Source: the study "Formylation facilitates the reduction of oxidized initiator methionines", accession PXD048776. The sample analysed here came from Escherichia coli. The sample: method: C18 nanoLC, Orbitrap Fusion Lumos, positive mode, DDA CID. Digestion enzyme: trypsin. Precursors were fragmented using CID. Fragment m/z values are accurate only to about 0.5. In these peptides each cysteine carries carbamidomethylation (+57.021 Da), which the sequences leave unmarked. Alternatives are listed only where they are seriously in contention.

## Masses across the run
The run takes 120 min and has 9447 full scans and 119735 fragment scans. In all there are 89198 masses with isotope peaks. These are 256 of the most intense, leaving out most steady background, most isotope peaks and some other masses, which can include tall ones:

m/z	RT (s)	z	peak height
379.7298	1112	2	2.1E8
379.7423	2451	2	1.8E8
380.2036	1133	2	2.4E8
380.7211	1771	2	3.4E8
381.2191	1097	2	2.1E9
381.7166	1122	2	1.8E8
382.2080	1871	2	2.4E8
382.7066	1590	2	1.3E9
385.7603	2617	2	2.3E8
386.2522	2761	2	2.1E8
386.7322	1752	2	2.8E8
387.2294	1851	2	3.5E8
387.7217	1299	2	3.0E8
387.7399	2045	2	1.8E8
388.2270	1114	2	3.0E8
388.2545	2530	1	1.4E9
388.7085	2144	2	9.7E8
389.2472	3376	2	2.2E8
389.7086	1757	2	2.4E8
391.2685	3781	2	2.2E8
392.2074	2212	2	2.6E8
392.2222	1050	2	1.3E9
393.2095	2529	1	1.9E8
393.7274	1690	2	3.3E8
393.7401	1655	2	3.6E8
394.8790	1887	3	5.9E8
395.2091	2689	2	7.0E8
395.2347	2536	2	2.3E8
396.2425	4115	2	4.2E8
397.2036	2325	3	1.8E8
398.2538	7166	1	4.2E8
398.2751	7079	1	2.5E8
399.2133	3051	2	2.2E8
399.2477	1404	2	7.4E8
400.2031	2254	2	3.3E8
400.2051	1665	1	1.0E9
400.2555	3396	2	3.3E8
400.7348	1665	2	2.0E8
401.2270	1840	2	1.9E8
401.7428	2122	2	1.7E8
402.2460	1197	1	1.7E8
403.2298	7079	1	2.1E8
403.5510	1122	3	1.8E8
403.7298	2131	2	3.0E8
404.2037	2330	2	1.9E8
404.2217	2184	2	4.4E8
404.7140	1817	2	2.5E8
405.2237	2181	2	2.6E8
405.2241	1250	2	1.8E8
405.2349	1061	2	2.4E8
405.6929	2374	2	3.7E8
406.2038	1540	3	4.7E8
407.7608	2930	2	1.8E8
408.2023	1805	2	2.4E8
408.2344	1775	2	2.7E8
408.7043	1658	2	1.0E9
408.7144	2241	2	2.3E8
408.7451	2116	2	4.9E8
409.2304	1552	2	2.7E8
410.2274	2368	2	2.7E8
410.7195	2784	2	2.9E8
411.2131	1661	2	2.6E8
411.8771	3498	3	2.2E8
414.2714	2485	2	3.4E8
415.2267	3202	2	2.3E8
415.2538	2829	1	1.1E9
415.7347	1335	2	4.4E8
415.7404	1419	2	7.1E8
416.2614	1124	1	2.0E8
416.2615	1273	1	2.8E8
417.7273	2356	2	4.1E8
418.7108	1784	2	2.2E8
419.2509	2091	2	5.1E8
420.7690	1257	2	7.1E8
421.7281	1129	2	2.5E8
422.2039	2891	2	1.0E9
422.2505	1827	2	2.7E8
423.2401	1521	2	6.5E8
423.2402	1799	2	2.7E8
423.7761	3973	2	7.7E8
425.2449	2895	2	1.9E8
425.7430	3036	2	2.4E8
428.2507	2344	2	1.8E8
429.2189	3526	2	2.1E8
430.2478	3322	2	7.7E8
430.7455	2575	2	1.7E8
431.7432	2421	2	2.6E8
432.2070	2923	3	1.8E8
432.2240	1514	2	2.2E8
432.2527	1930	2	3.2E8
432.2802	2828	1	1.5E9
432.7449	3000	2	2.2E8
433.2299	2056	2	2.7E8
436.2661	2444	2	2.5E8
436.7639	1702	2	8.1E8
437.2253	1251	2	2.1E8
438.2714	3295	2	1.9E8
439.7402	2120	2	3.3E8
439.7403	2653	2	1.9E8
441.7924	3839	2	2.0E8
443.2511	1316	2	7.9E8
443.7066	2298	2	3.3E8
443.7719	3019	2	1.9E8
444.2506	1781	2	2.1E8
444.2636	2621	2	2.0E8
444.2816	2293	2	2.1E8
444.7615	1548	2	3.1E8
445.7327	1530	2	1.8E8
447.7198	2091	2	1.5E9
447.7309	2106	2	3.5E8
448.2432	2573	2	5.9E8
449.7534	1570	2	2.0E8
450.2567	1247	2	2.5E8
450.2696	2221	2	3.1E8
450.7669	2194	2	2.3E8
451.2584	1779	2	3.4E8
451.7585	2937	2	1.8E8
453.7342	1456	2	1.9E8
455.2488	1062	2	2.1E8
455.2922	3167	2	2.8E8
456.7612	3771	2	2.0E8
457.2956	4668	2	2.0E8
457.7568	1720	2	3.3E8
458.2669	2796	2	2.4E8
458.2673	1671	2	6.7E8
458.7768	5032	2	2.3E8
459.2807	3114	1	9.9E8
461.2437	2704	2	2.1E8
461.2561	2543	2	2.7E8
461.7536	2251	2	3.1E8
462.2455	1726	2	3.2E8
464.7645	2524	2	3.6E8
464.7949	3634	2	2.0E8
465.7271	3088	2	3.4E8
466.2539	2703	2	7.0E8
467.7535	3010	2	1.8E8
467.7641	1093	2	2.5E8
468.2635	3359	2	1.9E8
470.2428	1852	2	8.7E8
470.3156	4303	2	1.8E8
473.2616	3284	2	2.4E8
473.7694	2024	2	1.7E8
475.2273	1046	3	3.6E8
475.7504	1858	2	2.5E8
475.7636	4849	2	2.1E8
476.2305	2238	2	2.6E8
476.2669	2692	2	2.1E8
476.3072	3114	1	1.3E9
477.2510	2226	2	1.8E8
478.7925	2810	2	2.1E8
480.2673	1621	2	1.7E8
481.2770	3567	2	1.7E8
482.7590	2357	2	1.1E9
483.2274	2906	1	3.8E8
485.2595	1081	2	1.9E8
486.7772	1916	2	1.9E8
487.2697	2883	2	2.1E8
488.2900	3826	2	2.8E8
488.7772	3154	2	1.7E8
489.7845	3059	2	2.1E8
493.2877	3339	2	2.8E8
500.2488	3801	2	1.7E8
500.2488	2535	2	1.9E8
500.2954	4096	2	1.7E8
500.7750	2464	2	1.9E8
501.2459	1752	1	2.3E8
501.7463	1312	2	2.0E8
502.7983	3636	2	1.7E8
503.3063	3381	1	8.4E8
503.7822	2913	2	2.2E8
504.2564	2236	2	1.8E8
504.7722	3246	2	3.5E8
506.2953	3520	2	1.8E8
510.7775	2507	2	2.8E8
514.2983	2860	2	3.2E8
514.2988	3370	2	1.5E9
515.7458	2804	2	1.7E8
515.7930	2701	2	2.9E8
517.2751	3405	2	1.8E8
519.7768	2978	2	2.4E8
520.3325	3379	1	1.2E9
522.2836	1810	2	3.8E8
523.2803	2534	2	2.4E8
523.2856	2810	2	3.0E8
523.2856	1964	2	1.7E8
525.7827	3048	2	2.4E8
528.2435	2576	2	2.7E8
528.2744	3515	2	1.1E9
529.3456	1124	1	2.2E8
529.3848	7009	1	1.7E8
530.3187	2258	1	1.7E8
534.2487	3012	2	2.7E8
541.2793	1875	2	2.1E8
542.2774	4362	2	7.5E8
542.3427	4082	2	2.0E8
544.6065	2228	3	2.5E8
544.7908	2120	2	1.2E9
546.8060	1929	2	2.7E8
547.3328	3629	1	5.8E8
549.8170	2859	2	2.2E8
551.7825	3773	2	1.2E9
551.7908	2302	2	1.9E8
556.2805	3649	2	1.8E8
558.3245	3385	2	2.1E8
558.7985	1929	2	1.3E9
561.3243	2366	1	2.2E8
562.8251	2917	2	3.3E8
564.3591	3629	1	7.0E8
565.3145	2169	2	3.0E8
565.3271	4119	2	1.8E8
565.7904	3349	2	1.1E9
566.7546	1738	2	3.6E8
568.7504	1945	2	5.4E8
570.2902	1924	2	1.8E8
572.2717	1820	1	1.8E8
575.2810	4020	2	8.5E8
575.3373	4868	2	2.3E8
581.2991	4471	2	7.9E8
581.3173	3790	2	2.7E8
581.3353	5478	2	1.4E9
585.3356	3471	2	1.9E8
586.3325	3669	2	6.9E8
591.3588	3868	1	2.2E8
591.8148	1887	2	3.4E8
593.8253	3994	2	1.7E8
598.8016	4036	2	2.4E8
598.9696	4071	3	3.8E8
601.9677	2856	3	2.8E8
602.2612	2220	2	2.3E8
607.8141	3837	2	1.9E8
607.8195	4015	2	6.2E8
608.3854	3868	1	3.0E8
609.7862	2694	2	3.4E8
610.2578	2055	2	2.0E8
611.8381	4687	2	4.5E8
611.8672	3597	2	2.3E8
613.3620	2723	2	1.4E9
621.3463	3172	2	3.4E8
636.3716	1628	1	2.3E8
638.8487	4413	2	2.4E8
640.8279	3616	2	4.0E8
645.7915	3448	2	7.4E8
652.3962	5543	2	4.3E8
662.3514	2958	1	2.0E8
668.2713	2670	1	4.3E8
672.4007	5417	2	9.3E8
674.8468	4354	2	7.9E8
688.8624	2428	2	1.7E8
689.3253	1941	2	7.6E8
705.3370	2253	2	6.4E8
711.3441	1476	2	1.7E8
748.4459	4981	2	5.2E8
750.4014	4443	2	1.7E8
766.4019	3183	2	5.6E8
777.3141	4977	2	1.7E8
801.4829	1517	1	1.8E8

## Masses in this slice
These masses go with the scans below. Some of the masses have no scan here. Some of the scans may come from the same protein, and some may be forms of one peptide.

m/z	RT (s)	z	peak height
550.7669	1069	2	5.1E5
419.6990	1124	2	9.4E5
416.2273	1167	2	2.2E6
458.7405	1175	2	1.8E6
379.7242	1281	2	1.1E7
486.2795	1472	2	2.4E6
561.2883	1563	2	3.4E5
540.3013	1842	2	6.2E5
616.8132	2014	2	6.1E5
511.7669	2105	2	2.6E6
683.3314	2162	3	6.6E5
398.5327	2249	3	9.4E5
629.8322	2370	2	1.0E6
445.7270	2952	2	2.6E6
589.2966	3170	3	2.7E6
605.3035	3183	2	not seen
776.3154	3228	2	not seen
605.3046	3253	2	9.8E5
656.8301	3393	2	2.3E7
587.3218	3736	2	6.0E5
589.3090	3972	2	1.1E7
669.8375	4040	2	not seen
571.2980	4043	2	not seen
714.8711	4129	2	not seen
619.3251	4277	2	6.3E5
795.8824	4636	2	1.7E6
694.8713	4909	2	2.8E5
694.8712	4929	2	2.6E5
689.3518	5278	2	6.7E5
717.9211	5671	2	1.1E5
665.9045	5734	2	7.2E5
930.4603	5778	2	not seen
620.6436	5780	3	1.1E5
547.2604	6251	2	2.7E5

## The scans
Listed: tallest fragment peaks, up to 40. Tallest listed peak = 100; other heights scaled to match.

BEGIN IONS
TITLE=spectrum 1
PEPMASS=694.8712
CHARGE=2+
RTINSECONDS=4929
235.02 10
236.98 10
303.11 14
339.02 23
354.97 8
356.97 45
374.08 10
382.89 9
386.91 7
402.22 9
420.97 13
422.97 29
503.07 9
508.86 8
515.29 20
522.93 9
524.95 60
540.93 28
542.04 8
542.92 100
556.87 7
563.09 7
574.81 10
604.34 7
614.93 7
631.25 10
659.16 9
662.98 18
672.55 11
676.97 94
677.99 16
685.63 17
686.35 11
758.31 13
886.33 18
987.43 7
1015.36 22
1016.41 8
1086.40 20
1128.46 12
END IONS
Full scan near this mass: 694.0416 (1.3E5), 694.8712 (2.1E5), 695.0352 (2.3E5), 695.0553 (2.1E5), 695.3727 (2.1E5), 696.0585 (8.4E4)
Fragment matches: 303.11: y3, 402.22: y4, 515.29: y5, 758.31: y7, 886.33: y8, 1015.36: y9, 1128.46: y10, 374.08: b3, 503.07: b4, 631.25: b5, 987.43: b8, 1086.40: b9, 685.63: precursor-H2O++, 1016.41: y9 M+1
Matches:
* M(+15.99)LLEQGWLVGAR (99%)
Protein: 1,6-anhydro-N-acetylmuramyl-L-alanine amidase AmpD (ampD, P13016)

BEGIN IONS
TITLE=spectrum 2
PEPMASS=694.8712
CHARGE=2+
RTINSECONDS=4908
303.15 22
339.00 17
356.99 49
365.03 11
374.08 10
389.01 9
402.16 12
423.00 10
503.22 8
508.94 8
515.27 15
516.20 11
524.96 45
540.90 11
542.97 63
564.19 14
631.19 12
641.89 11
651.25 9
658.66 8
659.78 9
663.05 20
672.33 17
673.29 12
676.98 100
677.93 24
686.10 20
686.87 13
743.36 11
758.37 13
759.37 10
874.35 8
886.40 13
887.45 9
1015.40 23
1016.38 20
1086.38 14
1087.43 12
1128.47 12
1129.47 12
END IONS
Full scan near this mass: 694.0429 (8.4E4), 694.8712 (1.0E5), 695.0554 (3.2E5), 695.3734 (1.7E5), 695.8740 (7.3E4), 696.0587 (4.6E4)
The same precursor as scan 1 and at about the same time. The peaks in common include that scan's b9, y3, y4, y5, y7, y8, y9 and y10.
Fragment matches: 303.15: y3, 402.16: y4, 515.27: y5, 758.37: y7, 886.40: y8, 1015.40: y9, 1128.47: y10, 374.08: b3, 503.22: b4, 631.19: b5, 874.35: b7, 1086.38: b9, 887.45: y8 M+1, 1087.43: b9 M+1
Matches:
* M(+15.99)LLEQGWLVGAR (99%)
Protein: 1,6-anhydro-N-acetylmuramyl-L-alanine amidase AmpD (ampD, P13016)

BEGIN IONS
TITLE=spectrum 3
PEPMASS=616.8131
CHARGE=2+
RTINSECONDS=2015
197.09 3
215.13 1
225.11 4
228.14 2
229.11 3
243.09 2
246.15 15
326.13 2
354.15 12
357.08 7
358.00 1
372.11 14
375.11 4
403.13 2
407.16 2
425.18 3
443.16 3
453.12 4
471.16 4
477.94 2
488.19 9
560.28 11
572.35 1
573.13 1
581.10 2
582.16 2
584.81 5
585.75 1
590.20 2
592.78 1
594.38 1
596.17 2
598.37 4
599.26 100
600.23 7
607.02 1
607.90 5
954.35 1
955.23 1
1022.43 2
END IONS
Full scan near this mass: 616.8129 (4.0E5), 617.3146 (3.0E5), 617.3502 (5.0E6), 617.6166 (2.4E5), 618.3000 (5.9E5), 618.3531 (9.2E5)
Fragment matches: 560.28: y10++, 372.11: y3-H2O, 607.90: precursor-H2O++
Matches:
* LPADM(+15.99)VVTNEK (90%)
Protein: Periplasmic nitrate reductase (napA, Q8XE47)

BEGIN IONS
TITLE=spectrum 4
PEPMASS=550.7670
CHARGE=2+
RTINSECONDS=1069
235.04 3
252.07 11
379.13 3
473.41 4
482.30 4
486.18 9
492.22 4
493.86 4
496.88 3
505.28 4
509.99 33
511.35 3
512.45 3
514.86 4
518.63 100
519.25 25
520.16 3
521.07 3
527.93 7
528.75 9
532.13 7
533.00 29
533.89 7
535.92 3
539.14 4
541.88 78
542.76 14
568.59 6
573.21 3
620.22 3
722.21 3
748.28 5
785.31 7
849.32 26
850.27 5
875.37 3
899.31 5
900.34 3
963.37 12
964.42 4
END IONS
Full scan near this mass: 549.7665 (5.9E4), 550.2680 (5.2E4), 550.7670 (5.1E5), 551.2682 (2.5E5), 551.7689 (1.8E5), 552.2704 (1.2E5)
Fragment matches: 379.13: y3, 492.22: y4, 620.22: y5, 748.28: y6, 849.32: y7, 963.37: y8, 482.30: y8++, 252.07: b2, 722.21: b6, 235.04: b2-NH3, 541.88: precursor-H2O++, 850.27: y7 M+1, 964.42: y8 M+1
Matches:
* HNTQQLGM(+15.99)R (99%)
Protein: Maltodextrin glucosidase (malZ, P21517)

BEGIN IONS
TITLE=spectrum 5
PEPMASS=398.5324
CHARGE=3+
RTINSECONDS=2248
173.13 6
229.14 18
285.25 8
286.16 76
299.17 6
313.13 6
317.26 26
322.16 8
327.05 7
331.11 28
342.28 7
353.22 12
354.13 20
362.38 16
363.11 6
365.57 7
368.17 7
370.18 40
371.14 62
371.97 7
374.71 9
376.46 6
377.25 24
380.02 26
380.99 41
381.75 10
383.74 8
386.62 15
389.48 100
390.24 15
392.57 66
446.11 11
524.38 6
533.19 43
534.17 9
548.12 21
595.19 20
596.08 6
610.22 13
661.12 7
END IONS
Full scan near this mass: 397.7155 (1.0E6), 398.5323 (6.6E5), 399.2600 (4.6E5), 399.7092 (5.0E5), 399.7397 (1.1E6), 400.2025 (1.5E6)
Fragment matches: 446.11: y4, 533.19: y5, 548.12: b4, 661.12: b5, 374.71: b6++, 313.13: y3-H2O, 322.16: b5-H2O++, 365.57: b6-H2O++, 331.11: y3 or b5++, 392.57: precursor-H2O+++, 534.17: y5 M+1
Matches:
* M(+15.99)RDELSDALK (98%)
Protein: Nus factor SuhB (suhB, P0ADG6)

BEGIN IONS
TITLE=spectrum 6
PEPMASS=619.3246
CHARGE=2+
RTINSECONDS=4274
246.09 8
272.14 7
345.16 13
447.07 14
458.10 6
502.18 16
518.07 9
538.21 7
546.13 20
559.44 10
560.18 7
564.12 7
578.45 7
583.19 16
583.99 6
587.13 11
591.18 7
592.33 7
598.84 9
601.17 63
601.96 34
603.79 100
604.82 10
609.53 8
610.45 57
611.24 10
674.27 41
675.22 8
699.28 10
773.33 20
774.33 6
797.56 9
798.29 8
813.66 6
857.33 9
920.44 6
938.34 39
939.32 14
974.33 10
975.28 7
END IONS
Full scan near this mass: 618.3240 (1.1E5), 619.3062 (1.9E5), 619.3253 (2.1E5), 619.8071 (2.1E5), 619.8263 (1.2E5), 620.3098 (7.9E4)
Fragment matches: 246.09: y2, 345.16: y3, 458.10: y4, 559.44: y5, 674.27: y6, 773.33: y7, 920.44: y8, 564.12: b5, 447.07: b4-H2O, 546.13: b5-H2O, 974.33: b9-H2O, 610.45: precursor-H2O++, 675.22: y6 M+1, 774.33: y7 M+1, 975.28: b9-H2O M+1
Matches:
* ESTFVDTLVAR (99%)
Protein: ABC transporter periplasmic-binding protein YphF (yphF, P77269)

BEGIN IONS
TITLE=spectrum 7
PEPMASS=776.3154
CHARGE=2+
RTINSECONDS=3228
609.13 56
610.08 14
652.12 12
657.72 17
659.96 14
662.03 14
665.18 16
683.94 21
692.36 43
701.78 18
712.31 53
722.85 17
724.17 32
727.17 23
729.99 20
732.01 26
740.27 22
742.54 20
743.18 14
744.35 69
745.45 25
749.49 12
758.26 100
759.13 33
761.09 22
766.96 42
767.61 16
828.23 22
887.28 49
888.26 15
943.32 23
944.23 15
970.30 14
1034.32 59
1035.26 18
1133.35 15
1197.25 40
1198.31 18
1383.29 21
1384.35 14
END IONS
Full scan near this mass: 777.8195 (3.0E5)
Fragment matches: 609.13: y5, 724.17: y6, 887.28: y7, 1034.32: y8, 1197.25: y9, 1383.29: y10, 692.36: y10++, 665.18: b5, 828.23: b6, 943.32: b7, 766.96: precursor-H2O++, 610.08: y5 M+1, 888.26: y7 M+1, 944.23: b7 M+1, 1035.26: y8 M+1, 1198.31: y9 M+1, 1384.35: y10 M+1
Matches:
* PAWYM(+15.99)YDSCQSK (99%)
Protein: Putative acyl-CoA thioester hydrolase YbhC (ybhC, P46130)

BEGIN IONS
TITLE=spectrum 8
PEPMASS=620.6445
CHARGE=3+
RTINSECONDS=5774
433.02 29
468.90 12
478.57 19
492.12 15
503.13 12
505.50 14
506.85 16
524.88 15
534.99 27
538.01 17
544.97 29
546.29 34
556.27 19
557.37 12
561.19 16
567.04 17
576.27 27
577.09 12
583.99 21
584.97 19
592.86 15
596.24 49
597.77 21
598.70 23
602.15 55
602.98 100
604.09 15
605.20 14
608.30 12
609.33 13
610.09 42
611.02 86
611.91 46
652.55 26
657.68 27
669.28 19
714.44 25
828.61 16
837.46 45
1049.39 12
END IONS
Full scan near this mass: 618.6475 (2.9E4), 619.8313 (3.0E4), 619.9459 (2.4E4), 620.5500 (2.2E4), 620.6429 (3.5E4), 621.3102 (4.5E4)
Fragment matches: 433.02: y4, 546.29: y5, 1049.39: y9, 561.19: y10++, 596.24: y11++, 837.46: y16++, 556.27: b6, 669.28: b7, 608.30: b12++, 657.68: b13++, 714.44: b14++
Matches:
* SVANAIIAACDEVLNN(+0.98)GK (75%)
* SVANAIIAACDEVLN(+0.98)NGK (15%)
The fragments leave the site open.
Protein: Aspartate ammonia-lyase (aspA, Q8XDS0)

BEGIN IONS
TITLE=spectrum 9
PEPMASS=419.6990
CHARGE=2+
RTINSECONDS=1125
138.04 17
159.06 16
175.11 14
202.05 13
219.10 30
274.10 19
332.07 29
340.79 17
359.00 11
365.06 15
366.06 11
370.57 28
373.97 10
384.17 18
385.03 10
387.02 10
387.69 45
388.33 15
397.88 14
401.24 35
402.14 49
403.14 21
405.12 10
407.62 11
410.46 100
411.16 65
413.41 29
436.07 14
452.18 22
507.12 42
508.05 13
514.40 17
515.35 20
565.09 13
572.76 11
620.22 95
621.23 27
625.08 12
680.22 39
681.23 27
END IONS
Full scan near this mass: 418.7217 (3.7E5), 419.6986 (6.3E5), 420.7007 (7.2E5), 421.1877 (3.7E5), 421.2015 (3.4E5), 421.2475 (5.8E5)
Fragment matches: 175.11: y1, 436.07: y3, 507.12: y4, 620.22: y5, 384.17: y6++, 219.10: b2, 332.07: b3, 410.46: precursor-H2O++, 508.05: y4 M+1, 621.23: y5 M+1
Matches:
* AM(+15.99)LANM(+15.99)R (99%)
Protein: Nus factor SuhB (suhB, P0ADG6)

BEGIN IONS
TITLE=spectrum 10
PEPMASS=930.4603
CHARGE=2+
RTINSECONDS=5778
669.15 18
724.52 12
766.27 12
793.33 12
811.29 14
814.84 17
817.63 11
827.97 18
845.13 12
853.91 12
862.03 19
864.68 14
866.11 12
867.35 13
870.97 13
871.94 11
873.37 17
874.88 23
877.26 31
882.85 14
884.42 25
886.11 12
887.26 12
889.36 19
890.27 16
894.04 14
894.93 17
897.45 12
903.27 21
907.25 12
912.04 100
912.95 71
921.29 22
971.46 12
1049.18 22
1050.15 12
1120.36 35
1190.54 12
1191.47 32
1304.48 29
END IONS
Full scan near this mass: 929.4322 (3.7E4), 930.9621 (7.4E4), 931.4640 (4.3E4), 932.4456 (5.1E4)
Fragment matches: 889.36: y8, 1049.18: y9, 1120.36: y10, 1191.47: y11, 1304.48: y12, 669.15: b7, 811.29: b9, 971.46: b10, 793.33: b9-H2O, 921.29: precursor-H2O++, 1050.15: y9 M+1
Matches:
* SVANAIIAACDEVLNN(+0.98)GK (55%)
* SVANAIIAACDEVLN(+0.98)NGK (10%)
The fragments leave the site open.
Protein: Aspartate ammonia-lyase (aspA, Q8XDS0), if the peptide is right

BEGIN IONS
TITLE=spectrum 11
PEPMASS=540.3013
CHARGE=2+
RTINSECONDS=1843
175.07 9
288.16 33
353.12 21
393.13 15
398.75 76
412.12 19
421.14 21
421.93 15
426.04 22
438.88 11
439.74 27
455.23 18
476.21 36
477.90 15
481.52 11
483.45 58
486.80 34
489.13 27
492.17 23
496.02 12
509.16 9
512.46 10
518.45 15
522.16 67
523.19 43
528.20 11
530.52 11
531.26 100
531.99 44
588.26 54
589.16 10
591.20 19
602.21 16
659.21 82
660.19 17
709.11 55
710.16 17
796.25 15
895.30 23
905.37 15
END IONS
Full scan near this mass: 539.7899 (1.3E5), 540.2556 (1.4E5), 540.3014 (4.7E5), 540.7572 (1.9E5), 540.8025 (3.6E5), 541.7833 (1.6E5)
Fragment matches: 175.07: y1, 489.13: y4, 588.26: y5, 659.21: y6, 796.25: y7, 398.75: y7++, 455.23: y8++, 421.14: b4, 492.17: b5, 591.20: b6, 905.37: b9, 393.13: a4, 531.26: precursor-H2O++, 589.16: y5 M+1, 660.19: y6 M+1
Matches:
* IGLHAVAQDR (99%)
Protein: Periplasmic nitrate reductase (napA, Q8XE47)

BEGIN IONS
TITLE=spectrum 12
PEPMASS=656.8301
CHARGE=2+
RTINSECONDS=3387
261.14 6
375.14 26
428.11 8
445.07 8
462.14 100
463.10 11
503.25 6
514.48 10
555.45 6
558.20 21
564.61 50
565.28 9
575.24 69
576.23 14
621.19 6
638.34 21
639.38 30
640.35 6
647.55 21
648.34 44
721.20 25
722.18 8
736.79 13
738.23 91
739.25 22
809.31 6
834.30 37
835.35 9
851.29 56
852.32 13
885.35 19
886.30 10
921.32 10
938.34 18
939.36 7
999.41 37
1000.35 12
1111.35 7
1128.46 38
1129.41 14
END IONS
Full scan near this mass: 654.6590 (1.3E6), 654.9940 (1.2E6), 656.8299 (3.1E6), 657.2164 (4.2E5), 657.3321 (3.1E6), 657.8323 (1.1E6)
Fragment matches: 261.14: y2, 375.14: y3, 462.14: y4, 575.24: y5, 885.35: y7, 999.41: y8, 1128.46: y9, 564.61: y9++, 621.19: y10++, 428.11: b4, 851.29: b7, 938.34: b8, 445.07: y4-NH3, 1111.35: y9-NH3, 721.20: b6-NH3, 834.30: b7-NH3, 921.32: b8-NH3, 558.20: b5-NH3 or y5-NH3, 738.23: y6 or b6, 647.55: precursor-H2O++, 463.10: y4 M+1, 576.23: y5 M+1, 722.18: b6-NH3 M+1, 835.35: b7-NH3 M+1, 852.32: b7 M+1, 886.30: y7 M+1, 939.36: b8 M+1, 1000.35: y8 M+1, 1129.41: y9 M+1
Matches:
* AIENFYISNNK (99%)
Protein: Aspartate ammonia-lyase (aspA, Q8XDS0)

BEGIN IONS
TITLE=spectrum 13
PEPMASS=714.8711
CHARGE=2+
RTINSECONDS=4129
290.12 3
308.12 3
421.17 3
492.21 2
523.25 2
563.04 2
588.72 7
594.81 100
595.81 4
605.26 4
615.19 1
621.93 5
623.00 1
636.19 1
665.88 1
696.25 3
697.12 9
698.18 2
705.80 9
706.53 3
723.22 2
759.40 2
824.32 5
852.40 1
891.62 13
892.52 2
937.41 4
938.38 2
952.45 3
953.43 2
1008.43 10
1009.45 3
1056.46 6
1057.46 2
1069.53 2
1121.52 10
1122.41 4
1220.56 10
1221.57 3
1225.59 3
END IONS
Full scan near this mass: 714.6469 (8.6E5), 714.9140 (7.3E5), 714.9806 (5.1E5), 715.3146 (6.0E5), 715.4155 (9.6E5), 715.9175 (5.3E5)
Fragment matches: 621.93: y11++, 1225.59: y11-NH3, 952.45: b9-NH3, 705.80: precursor-H2O++, 953.43: b9-NH3 M+1
Matches:
* ADWPTVTVVSEPK (50%)
Protein: Uncharacterized oxidoreductase YdgJ (ydgJ, P77376), if the peptide is right

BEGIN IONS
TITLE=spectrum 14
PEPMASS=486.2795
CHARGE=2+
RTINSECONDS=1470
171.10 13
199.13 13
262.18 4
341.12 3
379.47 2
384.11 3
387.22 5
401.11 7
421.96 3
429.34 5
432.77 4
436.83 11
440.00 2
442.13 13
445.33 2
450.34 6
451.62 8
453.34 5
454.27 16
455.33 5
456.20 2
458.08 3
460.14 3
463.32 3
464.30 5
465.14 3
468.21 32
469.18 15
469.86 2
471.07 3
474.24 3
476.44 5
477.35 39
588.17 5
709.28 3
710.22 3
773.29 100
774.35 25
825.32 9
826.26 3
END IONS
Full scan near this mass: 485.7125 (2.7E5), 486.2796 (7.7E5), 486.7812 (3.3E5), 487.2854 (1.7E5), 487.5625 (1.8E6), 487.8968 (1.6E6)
Fragment matches: 460.14: y4, 588.17: y5, 773.29: y7, 387.22: y7++, 436.83: y8++, 199.13: b2, 384.11: b4, 825.32: b8, 442.13: y4-H2O, 171.10: a2, 477.35: precursor-H2O++, 774.35: y7 M+1, 826.26: b8 M+1
Matches:
* VVGQQEAIK (98%)
Protein: Periplasmic nitrate reductase (napA, Q8XE47)

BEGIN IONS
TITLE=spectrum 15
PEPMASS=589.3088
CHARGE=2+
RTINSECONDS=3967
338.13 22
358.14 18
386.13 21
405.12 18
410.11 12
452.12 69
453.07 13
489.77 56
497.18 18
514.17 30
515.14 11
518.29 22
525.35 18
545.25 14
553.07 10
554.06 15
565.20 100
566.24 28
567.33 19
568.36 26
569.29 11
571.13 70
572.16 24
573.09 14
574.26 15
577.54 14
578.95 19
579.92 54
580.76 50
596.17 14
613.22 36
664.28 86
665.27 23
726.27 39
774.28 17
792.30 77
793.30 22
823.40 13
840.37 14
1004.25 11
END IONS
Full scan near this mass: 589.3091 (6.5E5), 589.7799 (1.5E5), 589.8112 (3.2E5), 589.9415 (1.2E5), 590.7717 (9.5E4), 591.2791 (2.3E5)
Fragment matches: 338.13: y2, 452.12: y3, 565.20: y4, 664.28: y5, 792.30: y6, 489.77: y7++, 525.35: y8++, 386.13: b4, 514.17: b5, 613.22: b6, 726.27: b7, 840.37: b8, 497.18: b5-NH3, 596.17: b6-NH3, 823.40: b8-NH3, 358.14: a4, 579.92: precursor-H2O++, 453.07: y3 M+1, 515.14: b5 M+1, 566.24: y4 M+1, 665.27: y5 M+1, 793.30: y6 M+1
Matches:
* AGAWQVINYR (99%)
Protein: Quinone oxidoreductase 1 (qorA, P28304)

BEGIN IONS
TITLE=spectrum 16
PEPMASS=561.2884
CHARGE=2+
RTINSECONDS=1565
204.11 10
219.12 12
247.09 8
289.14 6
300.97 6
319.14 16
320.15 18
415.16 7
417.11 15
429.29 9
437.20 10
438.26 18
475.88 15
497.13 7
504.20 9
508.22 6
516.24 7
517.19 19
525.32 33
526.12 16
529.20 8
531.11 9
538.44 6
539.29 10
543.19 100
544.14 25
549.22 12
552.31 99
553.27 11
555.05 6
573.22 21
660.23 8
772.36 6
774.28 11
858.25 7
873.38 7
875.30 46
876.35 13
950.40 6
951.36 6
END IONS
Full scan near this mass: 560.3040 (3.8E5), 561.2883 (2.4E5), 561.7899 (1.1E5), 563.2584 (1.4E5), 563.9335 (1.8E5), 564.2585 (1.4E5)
Fragment matches: 289.14: y2, 417.11: y3, 516.24: y4, 573.22: y5, 660.23: y6, 774.28: y7, 875.30: y8, 438.26: y8++, 247.09: b2, 549.22: b5, 858.25: y8-NH3, 429.29: y8-H2O++, 531.11: b5-H2O, 219.12: a2, 320.15: a3, 552.31: precursor-H2O++, 876.35: y8 M+1
Matches:
* FVTNSGVQNR (99%)
Protein: Putative acyl-CoA thioester hydrolase YbhC (ybhC, P46130)

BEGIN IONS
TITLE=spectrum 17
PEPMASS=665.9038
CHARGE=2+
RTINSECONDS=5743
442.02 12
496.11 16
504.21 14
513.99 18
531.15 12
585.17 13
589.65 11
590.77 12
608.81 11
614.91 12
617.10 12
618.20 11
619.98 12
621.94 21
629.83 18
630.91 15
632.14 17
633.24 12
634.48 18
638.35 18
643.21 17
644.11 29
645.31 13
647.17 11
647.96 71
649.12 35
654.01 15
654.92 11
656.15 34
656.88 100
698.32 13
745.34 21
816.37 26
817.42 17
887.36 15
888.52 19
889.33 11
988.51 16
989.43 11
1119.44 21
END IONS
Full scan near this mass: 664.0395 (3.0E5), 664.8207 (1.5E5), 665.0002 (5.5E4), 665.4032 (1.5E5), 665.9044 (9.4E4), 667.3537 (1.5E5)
Fragment matches: -
Matches: no reliable match

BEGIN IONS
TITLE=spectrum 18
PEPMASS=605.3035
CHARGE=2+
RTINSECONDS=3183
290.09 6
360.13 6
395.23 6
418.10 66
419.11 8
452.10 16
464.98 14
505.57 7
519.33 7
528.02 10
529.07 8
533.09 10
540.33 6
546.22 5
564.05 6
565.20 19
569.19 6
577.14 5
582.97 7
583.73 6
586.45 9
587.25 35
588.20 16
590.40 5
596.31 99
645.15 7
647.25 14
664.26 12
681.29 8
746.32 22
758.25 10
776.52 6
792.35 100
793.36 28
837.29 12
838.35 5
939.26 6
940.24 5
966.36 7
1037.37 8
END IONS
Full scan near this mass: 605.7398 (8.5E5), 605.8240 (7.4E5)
Compared with scan 15, this peptide measures about 31.99 Da heavier. The peaks in common include that scan's y3, y4, y5 and y6. Shifted by that mass, divided by the ion's charge: that scan's b4 to 418.10, b5 to 546.22, b6 to 645.15, b7 to 758.25, y7++ to 505.57.
Fragment matches: 452.10: y3, 565.20: y4, 664.26: y5, 792.35: y6, 505.57: y7++, 418.10: b4, 546.22: b5, 645.15: b6, 758.25: b7, 647.25: y5-NH3, 528.02: b5-H2O, 596.31: precursor-H2O++, 419.11: b4 M+1, 793.36: y6 M+1
Matches:
* AGAW(+31.99)QVINYR (90%)
Protein: Quinone oxidoreductase 1 (qorA, P28304)

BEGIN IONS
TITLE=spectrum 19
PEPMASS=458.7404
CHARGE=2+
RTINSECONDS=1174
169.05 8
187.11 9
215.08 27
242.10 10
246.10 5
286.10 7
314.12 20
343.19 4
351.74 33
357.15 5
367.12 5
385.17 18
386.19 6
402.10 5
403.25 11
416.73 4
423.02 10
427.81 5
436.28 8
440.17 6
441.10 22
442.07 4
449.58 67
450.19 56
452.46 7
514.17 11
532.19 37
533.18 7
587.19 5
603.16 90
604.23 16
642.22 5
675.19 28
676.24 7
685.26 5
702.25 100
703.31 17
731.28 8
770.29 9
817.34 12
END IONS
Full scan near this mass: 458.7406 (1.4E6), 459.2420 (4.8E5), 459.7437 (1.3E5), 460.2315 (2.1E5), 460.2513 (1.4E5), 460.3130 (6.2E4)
Fragment matches: 403.25: y3, 532.19: y4, 603.16: y5, 702.25: y6, 351.74: y6++, 817.34: y7, 215.08: b2, 314.12: b3, 514.17: b5, 642.22: b6, 770.29: b7, 685.26: y6-NH3, 367.12: b4-H2O, 187.11: a2, 286.10: a3, 357.15: a4, 385.17: b4 or y3-H2O, 449.58: precursor-H2O++, 533.18: y4 M+1, 604.23: y5 M+1, 703.31: y6 M+1
Matches:
* VDVAEQQK (99%)
Protein: Quinone oxidoreductase 1 (qorA, P28304)

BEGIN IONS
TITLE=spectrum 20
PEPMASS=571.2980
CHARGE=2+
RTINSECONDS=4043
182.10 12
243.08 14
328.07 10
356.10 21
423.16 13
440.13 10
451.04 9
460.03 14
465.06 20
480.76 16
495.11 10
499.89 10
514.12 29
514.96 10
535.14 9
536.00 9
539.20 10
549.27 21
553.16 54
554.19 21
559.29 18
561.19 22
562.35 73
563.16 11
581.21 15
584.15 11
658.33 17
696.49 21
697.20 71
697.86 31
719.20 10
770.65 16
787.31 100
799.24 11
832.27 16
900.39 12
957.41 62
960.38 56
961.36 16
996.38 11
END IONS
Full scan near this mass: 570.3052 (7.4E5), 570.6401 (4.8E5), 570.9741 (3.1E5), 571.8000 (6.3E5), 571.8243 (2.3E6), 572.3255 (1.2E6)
Fragment matches: 182.10: y1, 423.16: y4, 581.21: y6, 561.19: b5, 719.20: b7, 832.27: b8, 960.38: b10, 562.35: precursor-H2O++, 961.36: b10 M+1
Matches:
* VVYAQSALGAY (65%)
Protein: Quinone oxidoreductase 1 (qorA, P28304), if the peptide is right

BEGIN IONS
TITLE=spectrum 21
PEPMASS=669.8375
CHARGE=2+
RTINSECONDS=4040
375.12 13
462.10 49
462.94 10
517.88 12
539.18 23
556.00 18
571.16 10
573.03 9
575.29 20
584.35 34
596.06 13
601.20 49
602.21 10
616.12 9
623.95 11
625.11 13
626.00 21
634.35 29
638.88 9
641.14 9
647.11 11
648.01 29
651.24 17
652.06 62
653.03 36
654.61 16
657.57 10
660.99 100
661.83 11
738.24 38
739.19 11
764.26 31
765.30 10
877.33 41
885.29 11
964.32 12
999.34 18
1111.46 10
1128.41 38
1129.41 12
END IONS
Compared with scan 12, this peptide measures about 26.01 Da heavier. Recurring here: scan 12's y3, y4, y5, y7, y8 and y9. Moved by the same mass: that scan's b7 to 877.33, b8 to 964.32.
Fragment matches: 375.12: y3, 462.10: y4, 575.29: y5, 738.24: y6, 885.29: y7, 999.34: y8, 1128.41: y9, 601.20: b5, 764.26: b6, 877.33: b7, 964.32: b8, 660.99: precursor-H2O++, 462.94: y4 M+1, 602.21: b5 M+1, 739.19: y6 M+1, 765.30: b6 M+1, 1129.41: y9 M+1
Matches:
* (+26.02)-AIENFYISNNK (70%)
Protein: Aspartate ammonia-lyase (aspA, Q8XDS0), if the peptide is right

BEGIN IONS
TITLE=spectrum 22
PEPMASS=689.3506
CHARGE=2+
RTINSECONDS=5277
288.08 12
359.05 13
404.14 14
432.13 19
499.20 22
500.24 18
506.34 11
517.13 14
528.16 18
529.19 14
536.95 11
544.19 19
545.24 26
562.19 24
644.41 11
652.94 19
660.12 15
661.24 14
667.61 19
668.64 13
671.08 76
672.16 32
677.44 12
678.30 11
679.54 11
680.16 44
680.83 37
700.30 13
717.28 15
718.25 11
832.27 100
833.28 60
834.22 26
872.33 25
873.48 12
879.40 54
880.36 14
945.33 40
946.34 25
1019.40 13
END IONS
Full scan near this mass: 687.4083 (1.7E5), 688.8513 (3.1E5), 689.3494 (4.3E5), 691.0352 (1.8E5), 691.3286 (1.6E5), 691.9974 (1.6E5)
Fragment matches: -
Matches: not identified

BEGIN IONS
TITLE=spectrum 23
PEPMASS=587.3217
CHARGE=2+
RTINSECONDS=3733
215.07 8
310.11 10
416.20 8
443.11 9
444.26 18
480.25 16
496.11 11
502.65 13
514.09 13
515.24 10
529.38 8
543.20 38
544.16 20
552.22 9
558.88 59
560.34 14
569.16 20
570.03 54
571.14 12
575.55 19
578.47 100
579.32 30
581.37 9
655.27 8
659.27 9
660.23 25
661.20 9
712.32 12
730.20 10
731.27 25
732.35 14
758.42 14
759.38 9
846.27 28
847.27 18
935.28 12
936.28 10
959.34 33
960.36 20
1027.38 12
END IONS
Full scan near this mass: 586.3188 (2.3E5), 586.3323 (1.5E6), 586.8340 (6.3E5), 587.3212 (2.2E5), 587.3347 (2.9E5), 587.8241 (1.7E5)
Fragment matches: 444.26: y4, 660.23: y6, 731.27: y7, 846.27: y8, 959.34: y9, 480.25: y9++, 215.07: b2, 443.11: b4, 514.09: b5, 730.20: b7, 1027.38: b10, 310.11: b3-H2O, 496.11: b5-H2O, 578.47: precursor-H2O++, 661.20: y6 M+1, 732.35: y7 M+1, 847.27: y8 M+1, 960.36: y9 M+1
Matches:
* LTLDATDPLSK (99%)
Protein: Periplasmic nitrate reductase (napA, Q8XE47)

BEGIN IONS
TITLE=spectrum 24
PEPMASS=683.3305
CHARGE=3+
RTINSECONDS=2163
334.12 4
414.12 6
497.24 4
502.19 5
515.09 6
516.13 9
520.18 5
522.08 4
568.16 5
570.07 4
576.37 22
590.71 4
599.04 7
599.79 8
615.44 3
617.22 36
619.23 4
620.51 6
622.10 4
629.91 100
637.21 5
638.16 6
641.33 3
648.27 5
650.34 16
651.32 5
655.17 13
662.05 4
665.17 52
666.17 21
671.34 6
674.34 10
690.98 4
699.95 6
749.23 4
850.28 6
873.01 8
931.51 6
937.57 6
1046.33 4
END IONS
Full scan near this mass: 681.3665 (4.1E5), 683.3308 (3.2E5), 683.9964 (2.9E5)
Fragment matches: 650.34: y5, 749.23: y6, 850.28: y7, 931.51: y16++, 599.79: b11++, 699.95: b13++, 873.01: b16++, 937.57: b17++, 651.32: y5 M+1
Matches:
* GETATRPQDEITVQM(+15.99)AER (90%)
Protein: Exoribonuclease 2 (rnb, Q8X7D6)

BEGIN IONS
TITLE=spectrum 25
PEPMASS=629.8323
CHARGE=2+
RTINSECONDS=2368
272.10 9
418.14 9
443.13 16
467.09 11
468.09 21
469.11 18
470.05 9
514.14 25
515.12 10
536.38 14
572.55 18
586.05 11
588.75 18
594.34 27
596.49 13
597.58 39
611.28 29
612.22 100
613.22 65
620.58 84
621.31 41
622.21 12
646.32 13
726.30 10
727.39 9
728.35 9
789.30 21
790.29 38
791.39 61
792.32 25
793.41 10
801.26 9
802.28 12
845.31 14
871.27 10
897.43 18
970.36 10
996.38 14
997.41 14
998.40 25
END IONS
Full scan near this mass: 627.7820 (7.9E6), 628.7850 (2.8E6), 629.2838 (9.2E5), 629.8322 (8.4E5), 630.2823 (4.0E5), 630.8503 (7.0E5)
Fragment matches: 272.10: y2, 443.13: y4, 514.14: y5, 613.22: y6, 726.30: y7, 897.43: y9, 998.40: y10, 646.32: b6, 728.35: b7-NH3, 970.36: b10-NH3, 845.31: a9, 620.58: precursor-H2O++
Matches:
* M(+15.99)LTGNIVAGNPR (99%)
Protein: Nus factor SuhB (suhB, P0ADG6)

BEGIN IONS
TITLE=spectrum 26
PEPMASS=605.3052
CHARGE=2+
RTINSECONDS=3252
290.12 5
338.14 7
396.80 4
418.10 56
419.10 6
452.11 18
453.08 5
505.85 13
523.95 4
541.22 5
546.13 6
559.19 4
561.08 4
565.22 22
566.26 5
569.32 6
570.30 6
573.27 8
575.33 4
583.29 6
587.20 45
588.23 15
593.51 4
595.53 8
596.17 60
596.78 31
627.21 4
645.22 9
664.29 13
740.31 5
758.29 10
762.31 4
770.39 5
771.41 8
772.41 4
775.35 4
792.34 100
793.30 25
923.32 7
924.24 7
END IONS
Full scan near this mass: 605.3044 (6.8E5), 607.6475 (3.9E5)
Same precursor as scan 18. Shared peaks include that scan's b5, b6, b7, y3, y4, y5, y6 and y7++.
Fragment matches: 338.14: y2, 452.11: y3, 565.22: y4, 664.29: y5, 792.34: y6, 396.80: y6++, 505.85: y7++, 541.22: y8++, 418.10: b4, 546.13: b5, 645.22: b6, 758.29: b7, 775.35: y6-NH3, 627.21: b6-H2O, 740.31: b7-H2O, 596.17: precursor-H2O++, 419.10: b4 M+1, 453.08: y3 M+1, 566.26: y4 M+1, 793.30: y6 M+1
Matches:
* AGAW(+31.99)QVINYR (90%)
Protein: Quinone oxidoreductase 1 (qorA, P28304)

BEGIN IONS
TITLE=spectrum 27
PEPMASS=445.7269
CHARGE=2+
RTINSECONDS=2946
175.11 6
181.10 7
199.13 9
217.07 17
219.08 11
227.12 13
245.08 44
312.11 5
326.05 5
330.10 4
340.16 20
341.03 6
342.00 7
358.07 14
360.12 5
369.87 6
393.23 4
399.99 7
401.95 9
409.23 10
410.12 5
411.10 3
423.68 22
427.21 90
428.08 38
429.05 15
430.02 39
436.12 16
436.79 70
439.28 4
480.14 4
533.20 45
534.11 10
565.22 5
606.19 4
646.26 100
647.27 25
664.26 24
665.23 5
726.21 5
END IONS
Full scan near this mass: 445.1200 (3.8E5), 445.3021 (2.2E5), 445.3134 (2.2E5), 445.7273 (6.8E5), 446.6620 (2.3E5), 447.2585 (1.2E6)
Against scan 5, this peptide measures about 303.14 Da lighter. Recurring here: that scan's y5. Moved by the same mass: that scan's b4 to 245.08 (b2 here), b5 to 358.07 (b3 here).
Fragment matches: 533.20: y5, 646.26: y6, 245.08: b2, 358.07: b3, 227.12: b2-H2O, 340.16: b3-H2O, 726.21: b7-H2O, 217.07: a2, 330.10: a3, 436.79: precursor-H2O++, 534.11: y5 M+1, 647.27: y6 M+1
Matches:
* DELSDALK (80%)
Protein: Nus factor SuhB (suhB, P0ADG6), if the peptide is right

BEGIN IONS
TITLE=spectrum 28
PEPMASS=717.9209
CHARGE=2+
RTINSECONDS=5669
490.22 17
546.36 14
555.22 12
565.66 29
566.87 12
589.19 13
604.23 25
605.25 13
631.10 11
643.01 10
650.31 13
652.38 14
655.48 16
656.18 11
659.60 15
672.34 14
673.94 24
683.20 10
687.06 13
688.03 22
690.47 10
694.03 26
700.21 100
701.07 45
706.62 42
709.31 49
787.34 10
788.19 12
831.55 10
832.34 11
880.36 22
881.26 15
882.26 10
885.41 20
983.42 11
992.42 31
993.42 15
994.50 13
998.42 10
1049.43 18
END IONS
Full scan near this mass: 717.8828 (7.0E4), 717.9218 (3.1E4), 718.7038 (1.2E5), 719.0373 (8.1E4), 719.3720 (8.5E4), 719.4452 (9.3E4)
Fragment matches: 490.22: y4, 604.23: y5, 880.36: y7, 555.22: b6, 831.55: b8, 700.21: b7-H2O or y6-NH3, 605.25: y5 M+1, 881.26: y7 M+1
Matches:
* LGVTALYLNPVFK (90%)
Protein: Maltodextrin glucosidase (malZ, P21517)

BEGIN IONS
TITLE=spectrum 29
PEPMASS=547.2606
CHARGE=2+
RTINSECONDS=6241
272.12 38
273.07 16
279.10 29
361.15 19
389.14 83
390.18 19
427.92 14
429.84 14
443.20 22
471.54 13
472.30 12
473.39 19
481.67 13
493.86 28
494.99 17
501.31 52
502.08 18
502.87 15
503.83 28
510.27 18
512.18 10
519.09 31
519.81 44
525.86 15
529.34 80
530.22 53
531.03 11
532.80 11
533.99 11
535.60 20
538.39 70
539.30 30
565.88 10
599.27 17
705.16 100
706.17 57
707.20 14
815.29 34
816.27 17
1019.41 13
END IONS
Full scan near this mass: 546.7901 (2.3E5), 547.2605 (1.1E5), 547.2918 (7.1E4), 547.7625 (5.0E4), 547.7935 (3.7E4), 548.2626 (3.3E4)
Fragment matches: -
Matches: none found

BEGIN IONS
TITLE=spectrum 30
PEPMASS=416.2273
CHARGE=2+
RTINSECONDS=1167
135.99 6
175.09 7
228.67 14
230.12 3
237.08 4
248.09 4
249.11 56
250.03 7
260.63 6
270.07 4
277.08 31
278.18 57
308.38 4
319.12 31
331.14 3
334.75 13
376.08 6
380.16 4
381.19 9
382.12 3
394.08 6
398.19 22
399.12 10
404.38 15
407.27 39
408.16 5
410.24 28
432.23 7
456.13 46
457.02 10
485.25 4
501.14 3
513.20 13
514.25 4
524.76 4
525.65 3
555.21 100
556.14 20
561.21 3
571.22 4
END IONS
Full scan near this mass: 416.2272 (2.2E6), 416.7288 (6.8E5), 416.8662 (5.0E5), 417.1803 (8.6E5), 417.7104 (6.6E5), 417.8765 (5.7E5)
Fragment matches: 175.09: y1, 319.12: y3, 456.13: y4, 228.67: y4++, 555.21: y5, 278.18: y5++, 334.75: y6++, 277.08: b2, 376.08: b3, 513.20: b4, 249.11: a2, 485.25: a4, 407.27: precursor-H2O++, 457.02: y4 M+1, 514.25: b4 M+1, 556.14: y5 M+1
Matches:
* YIVHGSR (98%)
Protein: Uncharacterized oxidoreductase YdgJ (ydgJ, P77376)

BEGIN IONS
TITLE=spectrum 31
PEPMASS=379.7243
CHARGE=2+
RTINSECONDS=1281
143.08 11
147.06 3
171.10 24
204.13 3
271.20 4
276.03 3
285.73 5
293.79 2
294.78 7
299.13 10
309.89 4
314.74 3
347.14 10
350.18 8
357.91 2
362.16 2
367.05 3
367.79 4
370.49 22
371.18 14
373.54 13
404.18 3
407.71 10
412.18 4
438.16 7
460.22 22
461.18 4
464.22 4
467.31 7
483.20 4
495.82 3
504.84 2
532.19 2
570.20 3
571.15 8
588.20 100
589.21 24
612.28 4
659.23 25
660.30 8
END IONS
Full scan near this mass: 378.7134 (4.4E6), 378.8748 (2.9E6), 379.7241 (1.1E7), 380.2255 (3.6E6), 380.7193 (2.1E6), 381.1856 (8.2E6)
Fragment matches: 147.06: y1, 276.03: y2, 347.14: y3, 460.22: y4, 588.20: y5, 659.23: y6, 171.10: b2, 299.13: b3, 412.18: b4, 483.20: b5, 612.28: b6, 570.20: y5-H2O, 143.08: a2, 271.20: a3, 370.49: precursor-H2O++, 461.18: y4 M+1, 589.21: y5 M+1, 660.30: y6 M+1
Matches:
* VAQLAEK (99%)
Protein: Uncharacterized protein YkgG (ykgG, P77433)

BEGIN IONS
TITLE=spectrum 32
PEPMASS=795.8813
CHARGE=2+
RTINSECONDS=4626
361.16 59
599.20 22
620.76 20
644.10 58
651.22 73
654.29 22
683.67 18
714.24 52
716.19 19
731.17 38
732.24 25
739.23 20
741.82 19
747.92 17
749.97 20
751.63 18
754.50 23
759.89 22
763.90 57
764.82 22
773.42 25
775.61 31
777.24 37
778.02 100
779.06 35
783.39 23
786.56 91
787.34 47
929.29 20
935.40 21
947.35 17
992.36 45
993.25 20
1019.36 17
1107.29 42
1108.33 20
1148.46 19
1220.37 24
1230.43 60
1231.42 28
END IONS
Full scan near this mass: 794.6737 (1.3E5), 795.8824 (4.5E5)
Fragment matches: 361.16: y2, 644.10: y5, 731.17: y6, 935.40: y8, 992.36: y9, 1107.29: y10, 1220.37: y11, 654.29: y12++, 739.23: y14++, 599.20: b6, 947.35: b10, 1230.43: b13, 929.29: b10-H2O, 786.56: precursor-H2O++, 993.25: y9 M+1, 1108.33: y10 M+1, 1231.42: b13 M+1
Matches:
* IGLSLDGGM(+15.99)SPADWR (99%)
Protein: Putative acyl-CoA thioester hydrolase YbhC (ybhC, P46130)

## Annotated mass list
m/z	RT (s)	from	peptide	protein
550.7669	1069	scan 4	HNTQQLGM(+15.99)R	malZ
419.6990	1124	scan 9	AM(+15.99)LANM(+15.99)R	suhB
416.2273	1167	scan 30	YIVHGSR	ydgJ
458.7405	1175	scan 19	VDVAEQQK	qorA
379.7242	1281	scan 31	VAQLAEK	ykgG
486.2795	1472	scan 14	VVGQQEAIK	napA
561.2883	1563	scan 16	FVTNSGVQNR	ybhC
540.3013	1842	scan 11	IGLHAVAQDR	napA
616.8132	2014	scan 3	LPADM(+15.99)VVTNEK	napA
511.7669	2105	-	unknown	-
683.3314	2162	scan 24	GETATRPQDEITVQM(+15.99)AER	rnb
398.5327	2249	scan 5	M(+15.99)RDELSDALK	suhB
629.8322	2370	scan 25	M(+15.99)LTGNIVAGNPR	suhB
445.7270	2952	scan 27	DELSDALK (uncertain)	suhB, if the peptide is right
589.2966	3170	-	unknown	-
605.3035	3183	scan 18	AGAW(+31.99)QVINYR	qorA
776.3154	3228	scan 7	PAWYM(+15.99)YDSCQSK	ybhC
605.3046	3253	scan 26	AGAW(+31.99)QVINYR	qorA
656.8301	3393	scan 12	AIENFYISNNK	aspA
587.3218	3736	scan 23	LTLDATDPLSK	napA
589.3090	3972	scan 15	AGAWQVINYR	qorA
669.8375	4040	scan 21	(+26.02)-AIENFYISNNK (uncertain)	aspA, if the peptide is right
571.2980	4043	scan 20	VVYAQSALGAY (uncertain)	qorA, if the peptide is right
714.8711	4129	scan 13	ADWPTVTVVSEPK (uncertain)	ydgJ, if the peptide is right
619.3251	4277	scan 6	ESTFVDTLVAR	yphF
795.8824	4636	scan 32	IGLSLDGGM(+15.99)SPADWR	ybhC
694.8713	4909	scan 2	M(+15.99)LLEQGWLVGAR	ampD
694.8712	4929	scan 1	M(+15.99)LLEQGWLVGAR	ampD
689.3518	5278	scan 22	unknown	-
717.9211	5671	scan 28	LGVTALYLNPVFK	malZ
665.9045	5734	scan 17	unknown	-
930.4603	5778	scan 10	SVANAIIAACDEVLNN(+0.98)GK (uncertain)	aspA, if the peptide is right
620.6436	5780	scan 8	SVANAIIAACDEVLNN(+0.98)GK (site uncertain)	aspA
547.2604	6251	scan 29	unknown	-

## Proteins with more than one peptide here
- Scans 3, 11, 14 and 23: 4 peptides of Periplasmic nitrate reductase (napA, Q8XE47). These scans cover residues 32-40, 427-437, 457-466 and 804-814 of its 828 residues.
- Scans 4 and 28: 2 peptides of Maltodextrin glucosidase (malZ, P21517). These scans cover residues 192-204 and 234-242 of its 604 residues.
- Scans 5, 9 and 25: 3 peptides of Nus factor SuhB (suhB, P0ADG6). These scans cover residues 237-248 and 252-266 of its 267 residues. Scan 27 may belong here too.
- Scans 7, 16 and 32: 3 peptides of Putative acyl-CoA thioester hydrolase YbhC (ybhC, P46130). These scans cover residues 149-163, 177-188 and 255-264 of its 427 residues.
- Scans 8 and 12: 2 peptides of Aspartate ammonia-lyase (aspA, Q8XDS0). These scans cover residues 30-40 and 71-88 of its 478 residues. Scans 10 and 21 may belong here too.
- Scans 15, 18, 19 and 26: 2 peptides of Quinone oxidoreductase 1 (qorA, P28304). These scans cover residues 184-193 and 294-301 of its 327 residues. Scan 20 may belong here too.